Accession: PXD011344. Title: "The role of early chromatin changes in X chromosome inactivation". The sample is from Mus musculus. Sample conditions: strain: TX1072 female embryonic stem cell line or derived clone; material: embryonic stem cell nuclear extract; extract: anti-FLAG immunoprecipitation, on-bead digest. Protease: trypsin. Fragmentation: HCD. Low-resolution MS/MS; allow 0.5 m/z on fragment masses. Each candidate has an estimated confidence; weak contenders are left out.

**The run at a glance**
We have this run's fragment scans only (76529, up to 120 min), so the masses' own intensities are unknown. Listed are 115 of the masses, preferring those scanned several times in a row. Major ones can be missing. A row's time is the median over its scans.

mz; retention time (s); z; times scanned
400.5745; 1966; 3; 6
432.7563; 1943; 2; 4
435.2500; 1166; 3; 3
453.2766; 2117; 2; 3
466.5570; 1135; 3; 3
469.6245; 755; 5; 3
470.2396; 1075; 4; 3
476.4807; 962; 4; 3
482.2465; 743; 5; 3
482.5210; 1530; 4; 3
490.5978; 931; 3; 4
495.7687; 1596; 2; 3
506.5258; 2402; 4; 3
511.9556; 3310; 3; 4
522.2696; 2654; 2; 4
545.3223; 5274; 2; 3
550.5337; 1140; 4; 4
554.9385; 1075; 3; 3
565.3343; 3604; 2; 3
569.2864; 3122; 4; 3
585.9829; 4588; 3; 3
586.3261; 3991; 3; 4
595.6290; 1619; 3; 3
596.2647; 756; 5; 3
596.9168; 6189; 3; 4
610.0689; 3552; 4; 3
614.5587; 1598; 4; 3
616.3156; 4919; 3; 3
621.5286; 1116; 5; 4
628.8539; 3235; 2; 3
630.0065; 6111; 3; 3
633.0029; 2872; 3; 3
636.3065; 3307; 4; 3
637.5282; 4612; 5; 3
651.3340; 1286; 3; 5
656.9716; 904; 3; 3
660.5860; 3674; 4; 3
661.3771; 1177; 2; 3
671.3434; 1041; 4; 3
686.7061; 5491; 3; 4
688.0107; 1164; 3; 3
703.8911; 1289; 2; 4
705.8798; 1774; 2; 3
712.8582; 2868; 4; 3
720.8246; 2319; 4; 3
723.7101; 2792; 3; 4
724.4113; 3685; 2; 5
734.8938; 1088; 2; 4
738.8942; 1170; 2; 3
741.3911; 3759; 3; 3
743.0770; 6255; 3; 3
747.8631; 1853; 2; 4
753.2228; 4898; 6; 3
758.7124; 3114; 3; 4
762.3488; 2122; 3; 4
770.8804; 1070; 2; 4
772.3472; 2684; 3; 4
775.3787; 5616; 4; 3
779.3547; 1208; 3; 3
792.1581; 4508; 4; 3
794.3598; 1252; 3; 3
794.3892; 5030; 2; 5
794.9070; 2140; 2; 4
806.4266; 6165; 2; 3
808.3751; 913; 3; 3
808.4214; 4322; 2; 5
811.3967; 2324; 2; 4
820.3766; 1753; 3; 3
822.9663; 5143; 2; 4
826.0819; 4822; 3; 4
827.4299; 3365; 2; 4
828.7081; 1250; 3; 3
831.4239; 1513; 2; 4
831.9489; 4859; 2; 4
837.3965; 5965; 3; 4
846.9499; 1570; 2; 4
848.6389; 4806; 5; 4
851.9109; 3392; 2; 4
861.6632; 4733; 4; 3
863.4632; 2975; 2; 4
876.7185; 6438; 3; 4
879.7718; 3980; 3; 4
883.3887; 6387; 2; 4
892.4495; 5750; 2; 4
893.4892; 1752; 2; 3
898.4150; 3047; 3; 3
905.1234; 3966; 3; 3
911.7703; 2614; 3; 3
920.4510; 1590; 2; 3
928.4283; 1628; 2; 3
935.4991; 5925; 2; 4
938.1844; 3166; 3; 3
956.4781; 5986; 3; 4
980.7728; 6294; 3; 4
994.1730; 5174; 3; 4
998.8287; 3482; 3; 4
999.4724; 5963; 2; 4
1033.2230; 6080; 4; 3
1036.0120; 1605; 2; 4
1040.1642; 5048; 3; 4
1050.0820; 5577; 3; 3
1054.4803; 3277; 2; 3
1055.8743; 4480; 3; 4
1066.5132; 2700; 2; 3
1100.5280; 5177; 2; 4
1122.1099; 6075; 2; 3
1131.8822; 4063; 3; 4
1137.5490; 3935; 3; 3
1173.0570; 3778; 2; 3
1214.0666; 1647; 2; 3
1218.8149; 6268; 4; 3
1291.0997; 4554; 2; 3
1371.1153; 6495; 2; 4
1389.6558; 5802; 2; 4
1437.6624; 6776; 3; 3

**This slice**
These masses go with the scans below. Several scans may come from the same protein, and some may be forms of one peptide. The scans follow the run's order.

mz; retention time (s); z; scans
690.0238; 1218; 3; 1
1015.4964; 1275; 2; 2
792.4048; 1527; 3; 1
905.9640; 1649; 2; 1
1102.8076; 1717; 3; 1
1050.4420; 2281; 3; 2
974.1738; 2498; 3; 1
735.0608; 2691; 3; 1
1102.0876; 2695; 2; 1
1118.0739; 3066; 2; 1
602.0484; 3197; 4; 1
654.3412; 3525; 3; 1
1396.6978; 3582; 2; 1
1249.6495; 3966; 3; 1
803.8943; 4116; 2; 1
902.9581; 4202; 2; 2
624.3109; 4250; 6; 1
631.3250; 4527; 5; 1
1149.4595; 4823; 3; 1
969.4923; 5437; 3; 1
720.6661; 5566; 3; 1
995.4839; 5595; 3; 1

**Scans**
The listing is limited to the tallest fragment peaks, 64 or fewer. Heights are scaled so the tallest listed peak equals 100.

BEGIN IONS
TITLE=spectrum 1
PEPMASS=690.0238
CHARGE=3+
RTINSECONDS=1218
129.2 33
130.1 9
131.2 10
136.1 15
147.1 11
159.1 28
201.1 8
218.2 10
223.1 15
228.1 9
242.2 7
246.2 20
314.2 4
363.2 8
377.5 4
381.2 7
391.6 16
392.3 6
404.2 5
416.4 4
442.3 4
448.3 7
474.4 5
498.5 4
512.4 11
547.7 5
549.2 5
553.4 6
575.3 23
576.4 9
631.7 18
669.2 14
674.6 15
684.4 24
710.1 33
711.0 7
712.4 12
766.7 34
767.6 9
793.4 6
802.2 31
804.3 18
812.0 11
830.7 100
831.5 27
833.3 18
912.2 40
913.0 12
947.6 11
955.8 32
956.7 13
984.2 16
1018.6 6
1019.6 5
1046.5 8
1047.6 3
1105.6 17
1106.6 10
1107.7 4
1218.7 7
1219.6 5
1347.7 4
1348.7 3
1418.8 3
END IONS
Shortlist:
1. TGSYGALAEISASKEAQKEK, probability 99%
Protein: Protein phosphatase 1 regulatory subunit 12A (Ppp1r12a, Q9DBR7)
Assigned peaks: y1-H2O 129.2; a2 131.2; immonium Y 136.1; y1 147.1; b2 159.1; a3 218.2; b3-H2O 228.1; b3 246.2; a4 381.2; y3 404.2; b5-H2O 448.3; y8(2+) 474.4; y10(2+) 553.4; b14(2+) 669.2; y12(2+) 674.6; prec-H2O(3+) 684.4; y13(2+) 710.1; y14(2+) 766.7; y15(2+) 802.2; y16(2+) 830.7; y17(2+) 912.2; y8 947.6; y18(2+) 955.8; y19(2+) 984.2; y9 1018.6; y9 isotope 1019.6; y10 1105.6; y10 isotope 1106.6; y11 1218.7; y11 isotope 1219.6; y12 1347.7; y12 isotope 1348.7; y13 1418.8

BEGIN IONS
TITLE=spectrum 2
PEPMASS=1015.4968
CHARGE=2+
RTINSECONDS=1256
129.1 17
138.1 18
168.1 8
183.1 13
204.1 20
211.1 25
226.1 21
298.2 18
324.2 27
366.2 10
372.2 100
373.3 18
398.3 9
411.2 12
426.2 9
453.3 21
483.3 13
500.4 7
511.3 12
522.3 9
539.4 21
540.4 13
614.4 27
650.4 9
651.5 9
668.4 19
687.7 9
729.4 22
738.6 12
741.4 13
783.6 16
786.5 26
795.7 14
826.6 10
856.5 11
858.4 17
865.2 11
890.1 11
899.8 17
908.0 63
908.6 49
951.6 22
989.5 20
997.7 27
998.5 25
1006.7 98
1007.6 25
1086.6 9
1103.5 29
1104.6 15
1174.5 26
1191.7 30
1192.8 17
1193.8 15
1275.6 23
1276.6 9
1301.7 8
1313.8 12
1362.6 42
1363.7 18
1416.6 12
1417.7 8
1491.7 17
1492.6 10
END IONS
Shortlist:
1. KSPLIESTANMEN[+0.9840]NQPQK, probability 95%
Protein: Protein phosphatase 1 regulatory subunit 12A (Ppp1r12a, Q9DBR7)
Assigned peaks: y1-H2O 129.1; y3 372.2; y3 isotope 373.3; a4 398.3; b4 426.2; y4-NH3 483.3; y4 500.4; a5 511.3; b5-NH3 522.3; b5 539.4; y5 614.4; b6-H2O 650.4; b12(2+) or b6-NH3 651.5; b6 668.4; y6 729.4; b8 856.5; y7 858.4; y16(2+) 908.0; y17(2+) 951.6; y8 989.5; prec-H2O(2+) 1006.7; y9 1103.5; y9 isotope 1104.6; y10 1174.5; y11 1275.6; y11 isotope 1276.6; b12 1301.7; y12 1362.6; y12 isotope 1363.7; b13 1416.6; b13 isotope 1417.7; y13 1491.7; y13 isotope 1492.6

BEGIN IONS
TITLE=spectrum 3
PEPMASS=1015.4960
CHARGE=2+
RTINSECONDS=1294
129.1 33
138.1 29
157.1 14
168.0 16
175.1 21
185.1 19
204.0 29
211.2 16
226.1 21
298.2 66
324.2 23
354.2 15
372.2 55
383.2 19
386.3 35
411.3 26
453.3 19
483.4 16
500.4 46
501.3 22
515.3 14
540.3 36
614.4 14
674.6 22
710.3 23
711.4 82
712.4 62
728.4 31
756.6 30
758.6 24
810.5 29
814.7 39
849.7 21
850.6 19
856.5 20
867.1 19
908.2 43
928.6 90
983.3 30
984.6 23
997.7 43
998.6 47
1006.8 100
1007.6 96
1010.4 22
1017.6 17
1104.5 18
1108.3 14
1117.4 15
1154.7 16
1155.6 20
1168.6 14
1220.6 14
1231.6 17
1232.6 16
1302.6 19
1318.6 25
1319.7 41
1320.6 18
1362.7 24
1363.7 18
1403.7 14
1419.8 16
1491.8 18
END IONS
The same precursor as scan 2. A modification may sit on another residue here, which would move the fragments between the two sites. The peaks in common include that scan's b8, y3, y4, y5, y12, y13 and y16(2+).
Shortlist:
1. KSPLIESTAN[+0.9840]MENNQPQK, probability 50%
Protein: Protein phosphatase 1 regulatory subunit 12A (Ppp1r12a, Q9DBR7), if the peptide is right
Assigned peaks: y1-H2O 129.1; y3-H2O 354.2; y3 372.2; y4-NH3 483.4; y4 500.4; y5 614.4; y6-H2O 710.3; y6 728.4; b8 856.5; y16(2+) 908.2; prec-H2O(2+) 1006.8; b11-H2O 1155.6; b12 1302.6; y12 1362.7; y12 isotope 1363.7; y13 1491.8

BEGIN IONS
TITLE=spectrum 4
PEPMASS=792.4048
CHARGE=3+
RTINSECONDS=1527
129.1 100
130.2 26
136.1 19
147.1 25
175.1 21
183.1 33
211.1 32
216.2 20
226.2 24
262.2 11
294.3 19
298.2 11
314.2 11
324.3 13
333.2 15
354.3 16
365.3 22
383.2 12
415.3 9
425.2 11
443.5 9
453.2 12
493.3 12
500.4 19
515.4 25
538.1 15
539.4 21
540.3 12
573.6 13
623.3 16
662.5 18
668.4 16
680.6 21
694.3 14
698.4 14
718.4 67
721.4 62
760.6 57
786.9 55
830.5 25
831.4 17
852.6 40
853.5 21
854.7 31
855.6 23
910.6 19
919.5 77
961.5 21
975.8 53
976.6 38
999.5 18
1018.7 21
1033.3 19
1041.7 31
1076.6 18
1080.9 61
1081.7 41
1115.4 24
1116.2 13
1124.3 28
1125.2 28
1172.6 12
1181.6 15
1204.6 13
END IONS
Against scan 2, this peptide measures about 345.21 Da heavier. Recurring here: that scan's b5 and b6. Moved by the same mass, divided by the ion's charge: that scan's y16(2+) to 1080.9 (y19(2+) here), y17(2+) to 1124.3 (y20(2+) here).
Shortlist:
1. KSPLIESTANMENNQPQKAFK, probability 99%
Protein: Protein phosphatase 1 regulatory subunit 12A (Ppp1r12a, Q9DBR7)
Assigned peaks: y1-H2O 129.1; y1 147.1; y3(2+) 183.1; b2 216.2; y2 294.3; y3 365.3; y4 493.3; y9(2+) 538.1; b5 539.4; b6 668.4; y6 718.4; y13(2+) 760.6; prec-H2O(3+) 786.9; y15(2+) 854.7; y17(2+) 975.8; b19(2+) or b10 1041.7; y19(2+) 1080.9; b20(2+) or y20-H2O(2+) 1115.4; y20(2+) 1124.3; b11 1172.6

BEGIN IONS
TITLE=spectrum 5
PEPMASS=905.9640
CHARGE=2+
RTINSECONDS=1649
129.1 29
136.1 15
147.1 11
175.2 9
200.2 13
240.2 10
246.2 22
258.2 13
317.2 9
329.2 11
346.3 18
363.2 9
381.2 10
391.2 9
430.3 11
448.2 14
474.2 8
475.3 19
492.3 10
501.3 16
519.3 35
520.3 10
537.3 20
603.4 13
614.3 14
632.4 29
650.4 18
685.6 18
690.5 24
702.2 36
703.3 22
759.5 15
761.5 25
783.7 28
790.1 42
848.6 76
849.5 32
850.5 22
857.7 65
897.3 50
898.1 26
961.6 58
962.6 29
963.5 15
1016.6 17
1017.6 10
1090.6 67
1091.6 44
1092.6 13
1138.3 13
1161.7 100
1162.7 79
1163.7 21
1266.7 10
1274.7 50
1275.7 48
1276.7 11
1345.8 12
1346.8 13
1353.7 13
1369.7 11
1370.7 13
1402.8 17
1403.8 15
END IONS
Relative to scan 1, the neutral mass is about 257.14 Da lighter. The peaks in common include scan 1's b3 and y1. Shifted by that mass: scan 1's y8 to 690.5 (y6 here), y9 to 761.5 (y7 here), y10 to 848.6 (y8 here), y11 to 961.6 (y9 here), y12 to 1090.6 (y10 here).
Shortlist:
1. TGSYGALAEISASKEAQK, probability 99%
Protein: Protein phosphatase 1 regulatory subunit 12A (Ppp1r12a, Q9DBR7)
Assigned peaks: y1-H2O 129.1; immonium Y 136.1; y1 147.1; b3 246.2; y2-NH3 258.2; y3-NH3 329.2; y3 346.3; a4 381.2; b4-H2O 391.2; b5-H2O 448.2; y4 475.3; b6-H2O 519.3; b6-H2O isotope 520.3; b6 537.3; y5 603.4; b7-H2O 632.4; b7 650.4; y6 690.5; y14(2+) 702.2; y7 761.5; y15(2+) 783.7; y8 848.6; y8 isotope 849.5; prec-H2O(2+) 897.3; y9 961.6; y9 isotope 962.6; y10 1090.6; y10 isotope 1091.6; y11 1161.7; y11 isotope 1162.7; y12 1274.7; y12 isotope 1275.7; y13 1345.8; y14 1402.8; y14 isotope 1403.8

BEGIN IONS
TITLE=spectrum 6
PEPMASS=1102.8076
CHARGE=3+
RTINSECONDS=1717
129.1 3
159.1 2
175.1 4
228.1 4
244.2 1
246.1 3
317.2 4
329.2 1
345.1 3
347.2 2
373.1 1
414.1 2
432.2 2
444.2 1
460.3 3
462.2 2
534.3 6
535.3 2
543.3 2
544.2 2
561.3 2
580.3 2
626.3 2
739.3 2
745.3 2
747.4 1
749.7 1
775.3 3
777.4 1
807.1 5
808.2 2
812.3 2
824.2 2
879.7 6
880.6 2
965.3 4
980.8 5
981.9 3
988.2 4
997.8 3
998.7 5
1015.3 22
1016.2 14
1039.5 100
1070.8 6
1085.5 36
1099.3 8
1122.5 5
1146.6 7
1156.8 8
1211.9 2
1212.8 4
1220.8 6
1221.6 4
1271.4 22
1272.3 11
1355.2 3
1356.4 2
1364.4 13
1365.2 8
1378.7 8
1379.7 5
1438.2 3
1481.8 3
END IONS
Shortlist:
1. STGVSFWTQDSDENEQERQ[+0.9840]SDTEDGSSKR, probability 45%
2. STGVSFWTQDSDENEQ[+0.9840]ERQSDTEDGSSKR, probability 20%
3. STGVSFWTQDSDENEQERQSDTEDGSSKR picked at isotope +1, probability 5%
Protein: Protein phosphatase 1 regulatory subunit 12A (Ppp1r12a, Q9DBR7), if the peptide is right
Assigned peaks (first sequence): immonium W 159.1; y1 175.1; b3-H2O 228.1; b3 246.1; a4 317.2; b4 345.1; b5 432.2; y4-NH3 460.3; y5 534.3; y5 isotope 535.3; y14(2+) 812.3; y25(3+) 988.2; y17(2+) 998.7; y26-H2O(3+) 1015.3; y19(2+) 1099.3; y20(2+) or b20(2+) 1156.8; y22(2+) 1271.4; y23(2+) 1364.4; y24(2+) 1438.2; y25(2+) 1481.8

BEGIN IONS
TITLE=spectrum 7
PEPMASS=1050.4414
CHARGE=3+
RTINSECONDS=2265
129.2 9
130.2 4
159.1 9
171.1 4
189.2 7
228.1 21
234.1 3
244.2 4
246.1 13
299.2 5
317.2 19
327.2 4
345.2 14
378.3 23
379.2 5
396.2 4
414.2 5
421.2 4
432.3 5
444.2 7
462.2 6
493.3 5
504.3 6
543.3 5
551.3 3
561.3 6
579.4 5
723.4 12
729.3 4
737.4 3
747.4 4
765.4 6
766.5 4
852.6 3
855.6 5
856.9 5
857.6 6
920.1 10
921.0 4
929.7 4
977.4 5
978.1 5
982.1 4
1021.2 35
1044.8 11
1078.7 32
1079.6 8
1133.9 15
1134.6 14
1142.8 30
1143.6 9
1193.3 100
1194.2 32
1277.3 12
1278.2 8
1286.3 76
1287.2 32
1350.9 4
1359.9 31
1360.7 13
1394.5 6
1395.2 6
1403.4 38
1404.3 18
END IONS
Shortlist:
1. STGVSFWTQDSDENEQERQSDTEDGSSK, probability 99%
Protein: Protein phosphatase 1 regulatory subunit 12A (Ppp1r12a, Q9DBR7)
Assigned peaks: y1-H2O 129.2; immonium W 159.1; b2-H2O 171.1; b2 189.2; b3-H2O 228.1; y2 234.1; b3 246.1; a4 317.2; b4-H2O 327.2; b4 345.2; y4 378.3; y4 isotope 379.2; b5-H2O 414.2; b5 432.3; y5 493.3; a6 551.3; b6-H2O 561.3; b6 579.4; y7 723.4; a7 737.4; b7-H2O 747.4; b7 765.4; b7 isotope 766.5; y15(2+) 855.6; y16(2+) 920.1; y18(2+) 1021.2; prec-H2O(3+) 1044.8; y19(2+) 1078.7; y20-H2O(2+) or y20-NH3(2+) 1133.9; y20(2+) 1142.8; y21(2+) 1193.3; y22-H2O(2+) 1277.3; y22(2+) 1286.3; y23(2+) 1359.9; y24(2+) 1403.4

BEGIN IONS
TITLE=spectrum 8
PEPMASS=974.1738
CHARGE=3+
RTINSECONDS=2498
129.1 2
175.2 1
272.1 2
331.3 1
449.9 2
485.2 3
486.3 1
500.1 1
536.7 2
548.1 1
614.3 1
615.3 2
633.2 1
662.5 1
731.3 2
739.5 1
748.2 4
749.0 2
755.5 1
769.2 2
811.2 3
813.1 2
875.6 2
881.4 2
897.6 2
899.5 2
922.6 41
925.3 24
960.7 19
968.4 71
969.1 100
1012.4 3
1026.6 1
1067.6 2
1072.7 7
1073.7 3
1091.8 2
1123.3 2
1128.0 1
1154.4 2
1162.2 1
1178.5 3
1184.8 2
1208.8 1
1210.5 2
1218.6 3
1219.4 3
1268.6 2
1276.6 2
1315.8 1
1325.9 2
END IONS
Shortlist:
1. NVRDEAGRPVQTPAEIDEGFPLTRPR, probability 90%
Protein: LOC72520 protein (LOC72520, Q811J2)
Assigned peaks: b4 485.2; b4 isotope 486.3; b15(2+) 811.2; b17(2+) 925.3; prec-H2O(3+) 968.4; y18(2+) 1012.4; y9 1072.7; y9 isotope 1073.7; b20(2+) 1091.8; y22(2+) 1218.6; y23(2+) 1276.6

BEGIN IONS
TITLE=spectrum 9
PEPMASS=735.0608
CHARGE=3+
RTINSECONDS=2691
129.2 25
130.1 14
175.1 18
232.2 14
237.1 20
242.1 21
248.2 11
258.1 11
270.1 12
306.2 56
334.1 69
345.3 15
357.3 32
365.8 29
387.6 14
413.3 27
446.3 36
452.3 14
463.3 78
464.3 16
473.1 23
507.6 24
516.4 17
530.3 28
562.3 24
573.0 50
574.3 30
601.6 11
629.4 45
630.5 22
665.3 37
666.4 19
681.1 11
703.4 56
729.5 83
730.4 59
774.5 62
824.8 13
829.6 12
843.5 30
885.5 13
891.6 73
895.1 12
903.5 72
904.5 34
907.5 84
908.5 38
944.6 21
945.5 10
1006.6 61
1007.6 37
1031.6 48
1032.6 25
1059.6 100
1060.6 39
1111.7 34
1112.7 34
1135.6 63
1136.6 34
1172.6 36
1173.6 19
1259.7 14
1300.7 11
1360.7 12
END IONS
Shortlist:
1. RSTQGVTLTDLQEAEKTIGR, probability 99%
Protein: Protein phosphatase 1 regulatory subunit 12A (Ppp1r12a, Q9DBR7)
Assigned peaks: a1 129.2; y1 175.1; y2 232.2; b4(2+) 237.1; y3 or b3 345.3; b7(2+) 365.8; y4 446.3; y8(2+) 452.3; b9(2+) 473.1; y9(2+) 516.4; b5 or b10(2+) 530.3; y10(2+) 573.0; y5 574.3; b6 629.4; y12(2+) 681.1; y6 703.4; y7 774.5; b8 843.5; y8-H2O 885.5; y8 903.5; y8 isotope 904.5; b9 944.6; b9 isotope 945.5; y9 1031.6; y9 isotope 1032.6; b10 1059.6; b10 isotope 1060.6; b11 1172.6; b11 isotope 1173.6; y11 1259.7; b12 1300.7; y12 1360.7

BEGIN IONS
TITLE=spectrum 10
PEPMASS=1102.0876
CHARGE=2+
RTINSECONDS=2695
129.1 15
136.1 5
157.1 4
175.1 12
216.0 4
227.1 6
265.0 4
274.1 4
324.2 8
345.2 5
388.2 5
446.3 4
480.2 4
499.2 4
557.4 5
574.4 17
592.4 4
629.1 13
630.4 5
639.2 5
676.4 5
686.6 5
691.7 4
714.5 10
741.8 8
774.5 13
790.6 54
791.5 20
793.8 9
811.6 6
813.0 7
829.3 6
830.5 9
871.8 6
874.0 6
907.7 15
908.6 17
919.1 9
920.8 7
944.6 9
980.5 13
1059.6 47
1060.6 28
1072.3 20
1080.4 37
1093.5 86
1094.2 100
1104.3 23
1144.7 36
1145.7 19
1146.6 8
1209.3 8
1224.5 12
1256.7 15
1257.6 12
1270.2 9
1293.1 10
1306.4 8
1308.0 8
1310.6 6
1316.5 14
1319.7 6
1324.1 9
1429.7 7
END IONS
The same neutral mass as scan 9, in a different charge state and at about the same time. Shared peaks include scan 9's b9, b10, y1, y4, y5 and y7.
Shortlist:
1. RSTQGVTLTDLQEAEKTIGR, probability 90%
Protein: Protein phosphatase 1 regulatory subunit 12A (Ppp1r12a, Q9DBR7)
Assigned peaks: a1 129.1; y1-H2O 157.1; y1 175.1; a2 216.0; b2-NH3 227.1; y4 446.3; y5-NH3 557.4; y5 574.4; y11(2+) 630.4; y7 774.5; b9 944.6; y18(2+) 980.5; b10 1059.6; b10 isotope 1060.6; prec-H2O(2+) 1093.5; y10 1144.7; y10 isotope 1145.7; b13 1429.7

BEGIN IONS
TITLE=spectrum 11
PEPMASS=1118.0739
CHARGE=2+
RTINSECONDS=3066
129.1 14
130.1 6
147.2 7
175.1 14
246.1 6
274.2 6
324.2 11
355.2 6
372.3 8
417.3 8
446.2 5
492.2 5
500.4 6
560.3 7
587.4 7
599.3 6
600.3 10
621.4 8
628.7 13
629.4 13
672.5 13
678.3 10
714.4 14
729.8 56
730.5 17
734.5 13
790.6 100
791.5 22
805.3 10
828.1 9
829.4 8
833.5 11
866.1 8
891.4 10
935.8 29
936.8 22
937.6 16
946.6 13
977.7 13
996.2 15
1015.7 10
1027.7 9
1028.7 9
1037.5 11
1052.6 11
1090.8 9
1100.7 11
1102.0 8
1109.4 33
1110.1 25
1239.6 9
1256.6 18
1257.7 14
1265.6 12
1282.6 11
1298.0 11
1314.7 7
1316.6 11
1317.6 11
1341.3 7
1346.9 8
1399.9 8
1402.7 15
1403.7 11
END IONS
Shortlist:
1. SFKEEIVHFNISEDNTVVK, probability 99%
Protein: Small subunit processome component 20 homolog (Utp20, Q5XG71)
Assigned peaks: y1-H2O 129.1; y1 147.2; y2 246.1; y4 446.2; b4 492.2; y5 560.3; b5 621.4; b6 734.5; b7 833.5; y8 891.4; b9-NH3 or y10-H2O 1100.7; prec-H2O(2+) 1109.4; y11 1265.6; y12 1402.7; y12 isotope 1403.7

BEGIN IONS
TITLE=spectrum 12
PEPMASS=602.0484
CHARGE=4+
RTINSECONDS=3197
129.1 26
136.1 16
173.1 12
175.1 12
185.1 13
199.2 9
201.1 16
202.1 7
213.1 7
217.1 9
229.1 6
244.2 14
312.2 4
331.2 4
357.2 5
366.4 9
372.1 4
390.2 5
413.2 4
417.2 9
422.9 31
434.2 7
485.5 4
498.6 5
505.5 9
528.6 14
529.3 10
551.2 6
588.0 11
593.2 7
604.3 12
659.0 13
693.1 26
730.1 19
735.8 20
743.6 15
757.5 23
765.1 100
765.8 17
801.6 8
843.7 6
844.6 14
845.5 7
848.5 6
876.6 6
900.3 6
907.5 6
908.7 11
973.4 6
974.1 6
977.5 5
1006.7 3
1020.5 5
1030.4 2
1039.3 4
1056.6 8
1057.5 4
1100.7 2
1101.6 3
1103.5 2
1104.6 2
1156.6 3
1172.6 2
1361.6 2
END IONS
Shortlist:
1. ISEMEEELKM[+15.9949]LPDLKADNQR, probability 95%
2. ISEM[+15.9949]EEELKMLPDLKADNQR, probability 5%
Protein: Protein phosphatase 1 regulatory subunit 12A (Ppp1r12a, Q9DBR7)
Assigned peaks (first sequence): a2 173.1; y1 175.1; b2 201.1; b3-H2O 312.2; y6(2+) 366.4; y3 417.2; y7(2+) 422.9; y11(2+) 659.0; y17(3+) 693.1; y18(3+) 735.8; y19(3+) 765.1; y7 844.6; y7 isotope 845.5; b7 848.5; y15(2+) 908.7; y9 1056.6; y9 isotope 1057.5

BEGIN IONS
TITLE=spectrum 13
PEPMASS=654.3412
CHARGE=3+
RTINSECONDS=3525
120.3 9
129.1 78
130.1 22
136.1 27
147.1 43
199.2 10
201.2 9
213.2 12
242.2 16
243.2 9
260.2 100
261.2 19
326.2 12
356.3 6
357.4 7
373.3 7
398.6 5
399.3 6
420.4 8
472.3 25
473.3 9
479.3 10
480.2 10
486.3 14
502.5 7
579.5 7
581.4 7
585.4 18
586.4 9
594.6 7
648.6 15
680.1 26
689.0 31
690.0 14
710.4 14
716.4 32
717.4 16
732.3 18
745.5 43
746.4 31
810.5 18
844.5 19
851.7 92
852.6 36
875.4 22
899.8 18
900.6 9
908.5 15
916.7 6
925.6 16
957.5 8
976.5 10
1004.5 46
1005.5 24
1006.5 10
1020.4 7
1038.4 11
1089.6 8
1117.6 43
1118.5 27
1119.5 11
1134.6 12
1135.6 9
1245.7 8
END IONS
Shortlist:
1. RISEMEEELKMLPDLK, probability 99%
Protein: Protein phosphatase 1 regulatory subunit 12A (Ppp1r12a, Q9DBR7)
Assigned peaks: a1 or y1-H2O 129.1; y1 147.1; y2-H2O or a2 242.2; y2 260.2; y4 472.3; y4 isotope 473.3; y8(2+) 479.3; b4 486.3; y5 585.4; y5 isotope 586.4; prec-H2O(3+) 648.6; b11(2+) 689.0; y6 716.4; y6 isotope 717.4; b12(2+) 745.5; y7 844.5; b14(2+) 851.7; b7 875.4; b8 1004.5; b8 isotope 1005.5; a9 1089.6; b9 1117.6; b9 isotope 1118.5; b10 1245.7

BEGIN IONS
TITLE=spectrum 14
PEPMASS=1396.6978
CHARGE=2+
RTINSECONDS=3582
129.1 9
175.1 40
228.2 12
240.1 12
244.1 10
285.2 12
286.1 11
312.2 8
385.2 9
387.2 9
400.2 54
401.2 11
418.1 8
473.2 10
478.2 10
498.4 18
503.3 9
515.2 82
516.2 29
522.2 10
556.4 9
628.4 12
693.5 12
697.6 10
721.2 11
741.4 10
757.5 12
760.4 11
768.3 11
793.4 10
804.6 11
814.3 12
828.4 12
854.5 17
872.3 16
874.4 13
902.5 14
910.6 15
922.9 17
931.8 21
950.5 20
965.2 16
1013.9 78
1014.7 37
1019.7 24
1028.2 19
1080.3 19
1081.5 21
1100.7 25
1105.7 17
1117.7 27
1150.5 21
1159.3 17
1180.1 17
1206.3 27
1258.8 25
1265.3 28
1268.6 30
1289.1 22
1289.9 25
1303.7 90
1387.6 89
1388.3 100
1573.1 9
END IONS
Shortlist:
1. RQDDLISCSVPSTTSTPTVTSAAGLQR picked at isotope +1, probability 99%
Protein: Protein phosphatase 1 regulatory subunit 12A (Ppp1r12a, Q9DBR7)
Assigned peaks: a1 129.1; y1 175.1; b2 285.2; b3 400.2; b3 isotope 401.2; y4 473.2; b4-NH3 498.4; b4 515.2; b4 isotope 516.2; b5 628.4; b6 741.4; b7 828.4; y9 902.5; y11 1100.7; b10 1117.7; prec-H2O(2+) 1387.6

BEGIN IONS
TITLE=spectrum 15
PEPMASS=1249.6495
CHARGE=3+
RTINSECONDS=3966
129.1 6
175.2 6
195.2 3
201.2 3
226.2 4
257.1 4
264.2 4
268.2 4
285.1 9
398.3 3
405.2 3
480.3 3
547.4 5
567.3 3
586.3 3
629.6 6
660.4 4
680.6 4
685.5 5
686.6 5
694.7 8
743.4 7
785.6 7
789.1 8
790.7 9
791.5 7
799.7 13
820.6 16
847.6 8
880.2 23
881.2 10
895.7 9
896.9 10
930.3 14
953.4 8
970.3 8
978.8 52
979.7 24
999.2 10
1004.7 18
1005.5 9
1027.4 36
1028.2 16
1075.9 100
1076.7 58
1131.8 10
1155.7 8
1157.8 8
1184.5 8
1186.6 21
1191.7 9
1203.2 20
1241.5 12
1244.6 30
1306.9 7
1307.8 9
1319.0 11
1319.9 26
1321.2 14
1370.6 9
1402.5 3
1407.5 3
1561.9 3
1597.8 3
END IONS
Shortlist:
1. QYLSSHSSVFNHPLPPPPPVTYQVGYGHLSTLVK, probability 90%
Protein: Cyclin-T2 (Ccnt2, Q7TQK0)
Assigned peaks: y1-H2O 129.1; a2 264.2; b3 405.2; y5 547.4; y6 660.4; b14(2+) 799.7; b16(2+) 896.9; y17(2+) 930.3; y26(3+) 953.4; y18(2+) 978.8; y19(2+) 1027.4; y20(2+) 1075.9; y11-H2O 1155.7; b12-NH3 1370.6; b14 1597.8

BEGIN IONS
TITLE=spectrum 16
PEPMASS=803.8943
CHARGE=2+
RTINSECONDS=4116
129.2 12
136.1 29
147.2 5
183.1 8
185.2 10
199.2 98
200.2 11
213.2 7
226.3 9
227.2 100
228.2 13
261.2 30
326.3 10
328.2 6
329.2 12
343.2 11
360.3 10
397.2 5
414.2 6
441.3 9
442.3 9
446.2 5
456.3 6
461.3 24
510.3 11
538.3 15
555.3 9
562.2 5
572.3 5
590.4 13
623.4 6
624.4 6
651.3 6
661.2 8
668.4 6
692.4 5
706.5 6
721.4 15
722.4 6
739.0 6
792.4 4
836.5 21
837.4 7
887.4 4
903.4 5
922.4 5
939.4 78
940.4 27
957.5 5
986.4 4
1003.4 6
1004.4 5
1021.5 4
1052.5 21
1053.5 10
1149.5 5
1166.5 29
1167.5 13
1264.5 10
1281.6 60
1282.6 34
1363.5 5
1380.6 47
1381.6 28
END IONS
Shortlist:
1. ILVDNLCDMETVNK, probability 99%
Protein: Protein phosphatase 1 regulatory subunit 12A (Ppp1r12a, Q9DBR7)
Assigned peaks: y1-H2O 129.2; y1 147.2; a2 199.2; b2 227.2; y2 261.2; b3 326.3; y3-NH3 343.2; y3 360.3; b4 441.3; y4 461.3; b5-NH3 538.3; b5 555.3; y5-H2O 572.3; y5 590.4; b6-NH3 651.3; b6 668.4; y6 721.4; y6 isotope 722.4; y7 836.5; y7 isotope 837.4; y8-NH3 922.4; y8 939.4; y8 isotope 940.4; y9 1052.5; y9 isotope 1053.5; y10-NH3 1149.5; y10 1166.5; y10 isotope 1167.5; y11-NH3 1264.5; y11 1281.6; y11 isotope 1282.6; y12-NH3 1363.5; y12 1380.6; y12 isotope 1381.6

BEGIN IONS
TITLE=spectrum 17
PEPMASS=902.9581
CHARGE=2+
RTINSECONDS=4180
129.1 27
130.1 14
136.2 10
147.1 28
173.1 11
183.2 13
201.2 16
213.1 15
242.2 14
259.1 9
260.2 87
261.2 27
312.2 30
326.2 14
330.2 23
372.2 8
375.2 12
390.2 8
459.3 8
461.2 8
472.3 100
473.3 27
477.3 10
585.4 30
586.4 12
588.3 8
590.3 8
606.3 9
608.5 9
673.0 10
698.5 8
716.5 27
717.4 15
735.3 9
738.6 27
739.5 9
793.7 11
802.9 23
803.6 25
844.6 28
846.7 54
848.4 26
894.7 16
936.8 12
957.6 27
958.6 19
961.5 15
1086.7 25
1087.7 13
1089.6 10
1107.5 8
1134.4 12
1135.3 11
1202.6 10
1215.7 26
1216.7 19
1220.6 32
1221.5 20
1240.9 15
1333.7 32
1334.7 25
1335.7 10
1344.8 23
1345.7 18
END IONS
Against scan 13, this peptide measures about 156.10 Da lighter. Shared peaks include scan 13's y1, y2, y4, y5, y6 and y7. Moved by the same mass: that scan's b4 to 330.2 (b3 here), b8 to 848.4 (b7 here), b9 to 961.5 (b8 here), b10 to 1089.6 (b9 here).
Shortlist:
1. ISEMEEELKMLPDLK, probability 99%
Protein: Protein phosphatase 1 regulatory subunit 12A (Ppp1r12a, Q9DBR7)
Assigned peaks: y1-H2O 129.1; y1 147.1; a2 173.1; b2-H2O 183.2; b2 201.2; y2-H2O 242.2; y2 260.2; b3-H2O 312.2; b3 330.2; y3 375.2; b4 461.2; y4 472.3; y4 isotope 473.3; y5 585.4; y5 isotope 586.4; b5 590.3; y10(2+) 608.5; y11(2+) 673.0; y6-H2O 698.5; y6 716.5; y6 isotope 717.4; y12(2+) 738.6; y13(2+) 802.9; y7 844.6; y14(2+) 846.7; b7 848.4; y8 957.6; y8 isotope 958.6; b8 961.5; y9 1086.7; y9 isotope 1087.7; b9 1089.6; b10-H2O 1202.6; y10 1215.7; y10 isotope 1216.7; b10 1220.6; b10 isotope 1221.5; b11 1333.7; b11 isotope 1334.7; y11 1344.8; y11 isotope 1345.7

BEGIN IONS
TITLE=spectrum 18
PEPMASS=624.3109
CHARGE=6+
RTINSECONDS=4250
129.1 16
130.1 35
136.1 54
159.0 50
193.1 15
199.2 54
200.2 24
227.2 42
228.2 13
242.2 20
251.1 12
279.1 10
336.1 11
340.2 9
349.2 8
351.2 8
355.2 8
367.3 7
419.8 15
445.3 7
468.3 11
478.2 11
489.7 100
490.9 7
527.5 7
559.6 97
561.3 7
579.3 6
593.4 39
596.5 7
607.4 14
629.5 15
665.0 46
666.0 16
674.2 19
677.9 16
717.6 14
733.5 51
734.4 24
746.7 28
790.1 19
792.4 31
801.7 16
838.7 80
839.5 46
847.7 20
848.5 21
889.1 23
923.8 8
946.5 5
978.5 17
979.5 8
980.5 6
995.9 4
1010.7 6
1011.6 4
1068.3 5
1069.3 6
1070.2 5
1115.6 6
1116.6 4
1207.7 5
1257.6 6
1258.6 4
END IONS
Shortlist:
1. LLIQAGYDVNIKDYDGWTPLHAAAHWGKEEACR, probability 99%
Protein: Protein phosphatase 1 regulatory subunit 12A (Ppp1r12a, Q9DBR7)
Assigned peaks: immonium Y 136.1; immonium W 159.0; a2 199.2; b2 227.2; b3 340.2; y3 349.2; b4 468.3; y4 478.2; y8(2+) 489.7; b6-NH3 579.3; y16(3+) 593.4; b6 596.5; y5 607.4; y11(2+) 629.5; b12(2+) or y12(2+) 665.0; y18(3+) 674.2; y13(2+) 733.5; y14(2+) 790.1; y7 792.4; y15(2+) 838.7; y16(2+) 889.1; y24(3+) 923.8; y8 978.5; y8 isotope 979.5; y18(2+) 1010.7; y9 1115.6; y9 isotope 1116.6; y11 1257.6; y11 isotope 1258.6

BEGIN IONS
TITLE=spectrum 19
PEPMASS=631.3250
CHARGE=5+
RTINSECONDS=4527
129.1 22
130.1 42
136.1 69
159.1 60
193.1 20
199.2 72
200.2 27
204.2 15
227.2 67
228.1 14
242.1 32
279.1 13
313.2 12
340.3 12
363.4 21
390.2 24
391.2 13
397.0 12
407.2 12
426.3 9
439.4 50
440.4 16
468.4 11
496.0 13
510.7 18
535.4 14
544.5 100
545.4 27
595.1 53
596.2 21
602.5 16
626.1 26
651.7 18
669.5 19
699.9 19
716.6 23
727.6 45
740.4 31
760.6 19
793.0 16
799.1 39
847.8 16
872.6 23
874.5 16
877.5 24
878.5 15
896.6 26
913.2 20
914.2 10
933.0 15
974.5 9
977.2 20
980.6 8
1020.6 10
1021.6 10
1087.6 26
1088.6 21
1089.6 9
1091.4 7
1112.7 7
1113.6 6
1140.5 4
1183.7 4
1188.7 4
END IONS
Relative to scan 18, the neutral mass is about 588.23 Da lighter. Shared peaks include scan 18's b2, b3 and b4. Moved by the same mass, divided by the ion's charge: that scan's y7 to 204.2 (y2 here), y8 to 390.2 (y3 here), y11 to 669.5 (y6 here), y13(2+) to 439.4 (y8(2+) here), y14(2+) to 496.0 (y9(2+) here).
Shortlist:
1. LLIQAGYDVNIKDYDGWTPLHAAAHWGK, probability 99%
Protein: Protein phosphatase 1 regulatory subunit 12A (Ppp1r12a, Q9DBR7)
Assigned peaks: y1-H2O 129.1; y1-NH3 130.1; immonium Y 136.1; immonium W 159.1; a2 199.2; y2 204.2; b2 227.2; b3 340.3; y3 390.2; y8(2+) 439.4; b4 468.4; y9(2+) 496.0; y10(2+) or b10(2+) 544.5; y11(2+) 595.1; y6 669.5; y19(3+) 727.6; y7 740.4; y20(3+) 760.6; y21(3+) 799.1; b8 874.5; y8 877.5; y8 isotope 878.5; y16(2+) 913.2; y17(2+) 977.2; y10 or b10 1087.6; y20(2+) 1140.5; b11-NH3 1183.7; y11 1188.7

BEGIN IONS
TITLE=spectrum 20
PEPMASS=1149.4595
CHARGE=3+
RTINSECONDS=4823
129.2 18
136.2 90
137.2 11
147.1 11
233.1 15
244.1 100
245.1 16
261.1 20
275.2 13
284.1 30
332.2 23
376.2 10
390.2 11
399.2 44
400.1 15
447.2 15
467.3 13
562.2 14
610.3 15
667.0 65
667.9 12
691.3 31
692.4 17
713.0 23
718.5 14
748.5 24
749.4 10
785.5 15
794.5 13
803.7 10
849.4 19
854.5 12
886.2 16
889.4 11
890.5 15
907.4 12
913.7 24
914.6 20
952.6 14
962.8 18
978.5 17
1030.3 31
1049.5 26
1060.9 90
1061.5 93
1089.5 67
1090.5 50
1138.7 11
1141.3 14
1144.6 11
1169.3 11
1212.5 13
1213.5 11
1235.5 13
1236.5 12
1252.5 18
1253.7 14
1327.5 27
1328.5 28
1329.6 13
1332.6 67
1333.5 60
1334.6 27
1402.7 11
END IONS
Shortlist: unknown

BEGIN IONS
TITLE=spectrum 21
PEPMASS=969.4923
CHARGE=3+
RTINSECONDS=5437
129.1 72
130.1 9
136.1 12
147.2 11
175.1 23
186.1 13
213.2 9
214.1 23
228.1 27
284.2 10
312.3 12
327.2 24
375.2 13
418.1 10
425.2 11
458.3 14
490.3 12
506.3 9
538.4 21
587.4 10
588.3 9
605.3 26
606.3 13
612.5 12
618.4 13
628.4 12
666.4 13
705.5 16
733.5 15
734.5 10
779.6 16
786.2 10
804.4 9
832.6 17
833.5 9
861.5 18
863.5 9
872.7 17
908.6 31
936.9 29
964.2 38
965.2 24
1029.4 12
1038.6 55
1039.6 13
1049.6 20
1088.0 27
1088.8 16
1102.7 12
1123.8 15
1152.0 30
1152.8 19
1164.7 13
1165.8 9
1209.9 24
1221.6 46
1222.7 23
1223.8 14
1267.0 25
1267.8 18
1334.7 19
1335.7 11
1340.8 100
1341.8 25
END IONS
Shortlist:
1. VKFDDGAVFLAACSSGDTDEVLKLLHR, probability 99%
Protein: Protein phosphatase 1 regulatory subunit 12A (Ppp1r12a, Q9DBR7)
Assigned peaks: y1 175.1; y3(2+) 213.2; b2 228.1; y2 312.3; b3 375.2; y3 425.2; b4 490.3; y4 538.4; b5-H2O 587.4; b5 605.3; b5 isotope 606.3; y10(2+) 612.5; y5 666.4; y6 779.6; a8 804.4; b8 832.6; b8 isotope 833.5; y7-NH3 861.5; y16(2+) 872.7; y20(2+) 1088.0; y22(2+) 1152.0; y24(2+) 1267.0

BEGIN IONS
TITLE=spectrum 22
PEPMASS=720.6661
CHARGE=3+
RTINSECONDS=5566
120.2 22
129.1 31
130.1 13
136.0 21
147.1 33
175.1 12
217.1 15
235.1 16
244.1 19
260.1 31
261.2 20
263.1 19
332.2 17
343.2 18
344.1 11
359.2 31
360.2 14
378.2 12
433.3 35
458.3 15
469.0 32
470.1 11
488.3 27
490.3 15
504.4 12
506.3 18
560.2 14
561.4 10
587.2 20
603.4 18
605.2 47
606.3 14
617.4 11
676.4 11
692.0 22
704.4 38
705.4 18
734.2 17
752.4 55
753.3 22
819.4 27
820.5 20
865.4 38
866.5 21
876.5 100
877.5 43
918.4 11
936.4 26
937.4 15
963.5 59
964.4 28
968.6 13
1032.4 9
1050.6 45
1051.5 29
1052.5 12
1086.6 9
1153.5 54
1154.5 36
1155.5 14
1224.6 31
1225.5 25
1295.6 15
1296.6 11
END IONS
Shortlist:
1. FDDGAVFLAACSSGDTDEVLK, probability 99%
Protein: Protein phosphatase 1 regulatory subunit 12A (Ppp1r12a, Q9DBR7)
Assigned peaks: y1-H2O 129.1; y1 147.1; a2 235.1; y2 260.1; b2 263.1; y3 359.2; b3 378.2; b8(2+) 433.3; b9(2+) 469.0; y4 488.3; b10(2+) 504.4; b5 506.3; b6-H2O 587.2; y5 603.4; b6 605.2; b6 isotope 606.3; y6 704.4; y6 isotope 705.4; b7 752.4; b7 isotope 753.3; y7 819.4; b8 865.4; b8 isotope 866.5; y8 876.5; y8 isotope 877.5; b9-H2O 918.4; b9 936.4; b9 isotope 937.4; y9 963.5; y9 isotope 964.4; y10 1050.6; y10 isotope 1051.5; y11 1153.5; y11 isotope 1154.5; y12 1224.6; y12 isotope 1225.5; y13 1295.6; y13 isotope 1296.6

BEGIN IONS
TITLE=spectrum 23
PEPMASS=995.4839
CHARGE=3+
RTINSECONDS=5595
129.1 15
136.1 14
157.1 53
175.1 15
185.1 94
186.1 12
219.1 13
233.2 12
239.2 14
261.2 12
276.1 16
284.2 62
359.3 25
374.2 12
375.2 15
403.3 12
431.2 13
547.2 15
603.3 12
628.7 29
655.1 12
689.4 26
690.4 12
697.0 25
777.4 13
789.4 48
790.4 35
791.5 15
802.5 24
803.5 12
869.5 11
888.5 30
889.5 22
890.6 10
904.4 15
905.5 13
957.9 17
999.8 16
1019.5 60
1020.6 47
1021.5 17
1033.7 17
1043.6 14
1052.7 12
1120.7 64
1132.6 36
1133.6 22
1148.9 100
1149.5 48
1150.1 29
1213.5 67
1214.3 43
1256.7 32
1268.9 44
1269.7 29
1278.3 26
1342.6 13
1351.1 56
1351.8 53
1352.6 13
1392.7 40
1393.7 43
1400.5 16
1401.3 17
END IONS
Shortlist:
1. AIVFQEGPGSHPDQQ[+0.9840]PYIMVWEDLAR, probability 45%
2. AIVFQEGPGSHPDQ[+0.9840]QPYIMVWEDLAR, probability 40%
Protein: LOC72520 protein (LOC72520, Q811J2)
Assigned peaks (first sequence): immonium Y 136.1; a2 or y1-H2O 157.1; y1 175.1; b2 185.1; b3 284.2; y3 359.3; a4 403.3; b4 431.2; y5 603.3; y11(2+) 697.0; y6 789.4; y7 888.5; y7 isotope 889.5; y8 1019.5; y8 isotope 1020.6; y17(2+) 1043.6; y19(2+) 1120.7; y9 1132.6; y9 isotope 1133.6; y20(2+) 1148.9; y21(2+) 1213.5; y23(2+) 1351.1; y11 1392.7; y11 isotope 1393.7; y24(2+) 1400.5

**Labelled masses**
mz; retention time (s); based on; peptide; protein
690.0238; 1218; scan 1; TGSYGALAEISASKEAQKEK; Ppp1r12a
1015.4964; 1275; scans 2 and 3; KSPLIESTANMEN[+0.9840]NQPQK; Ppp1r12a
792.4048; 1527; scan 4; KSPLIESTANMENNQPQKAFK; Ppp1r12a
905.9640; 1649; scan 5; TGSYGALAEISASKEAQK; Ppp1r12a
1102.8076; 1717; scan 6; STGVSFWTQDSDENEQERQ[+0.9840]SDTEDGSSKR (only a guess); Ppp1r12a, if the peptide is right
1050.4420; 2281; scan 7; STGVSFWTQDSDENEQERQSDTEDGSSK; Ppp1r12a
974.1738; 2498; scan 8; NVRDEAGRPVQTPAEIDEGFPLTRPR; LOC72520 protein (Q811J2)
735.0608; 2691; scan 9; RSTQGVTLTDLQEAEKTIGR; Ppp1r12a
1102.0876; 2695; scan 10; RSTQGVTLTDLQEAEKTIGR; Ppp1r12a
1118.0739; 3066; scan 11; SFKEEIVHFNISEDNTVVK; Utp20
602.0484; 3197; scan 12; ISEMEEELKM[+15.9949]LPDLKADNQR (site uncertain); Ppp1r12a
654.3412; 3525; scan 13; RISEMEEELKMLPDLK; Ppp1r12a
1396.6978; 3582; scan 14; RQDDLISCSVPSTTSTPTVTSAAGLQR picked at isotope +1; Ppp1r12a
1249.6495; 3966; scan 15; QYLSSHSSVFNHPLPPPPPVTYQVGYGHLSTLVK; Ccnt2
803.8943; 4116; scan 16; ILVDNLCDMETVNK; Ppp1r12a
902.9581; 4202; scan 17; ISEMEEELKMLPDLK; Ppp1r12a
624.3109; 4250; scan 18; LLIQAGYDVNIKDYDGWTPLHAAAHWGKEEACR; Ppp1r12a
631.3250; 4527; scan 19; LLIQAGYDVNIKDYDGWTPLHAAAHWGK; Ppp1r12a
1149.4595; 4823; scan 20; unknown; -
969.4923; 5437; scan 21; VKFDDGAVFLAACSSGDTDEVLKLLHR; Ppp1r12a
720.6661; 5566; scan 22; FDDGAVFLAACSSGDTDEVLK; Ppp1r12a
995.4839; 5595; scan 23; AIVFQEGPGSHPDQQ[+0.9840]PYIMVWEDLAR (site uncertain); LOC72520 protein (Q811J2)

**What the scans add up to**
- Scans 1, 2, 4, 5, 7, 9, 10, 12, 13, 14, 16, 17, 18, 19, 21 and 22: 15 peptides of Protein phosphatase 1 regulatory subunit 12A (Ppp1r12a, Q9DBR7). These scans cover residues 36-62, 217-263, 298-318, 443-462, 558-584, 692-711, 851-878 and 992-1012 of its 1029 residues. Scans 3 and 6 may belong here too.
- Scans 8 and 23: 2 peptides of LOC72520 protein (LOC72520, Q811J2). These scans cover residues 115-140 and 341-366 of its 496 residues.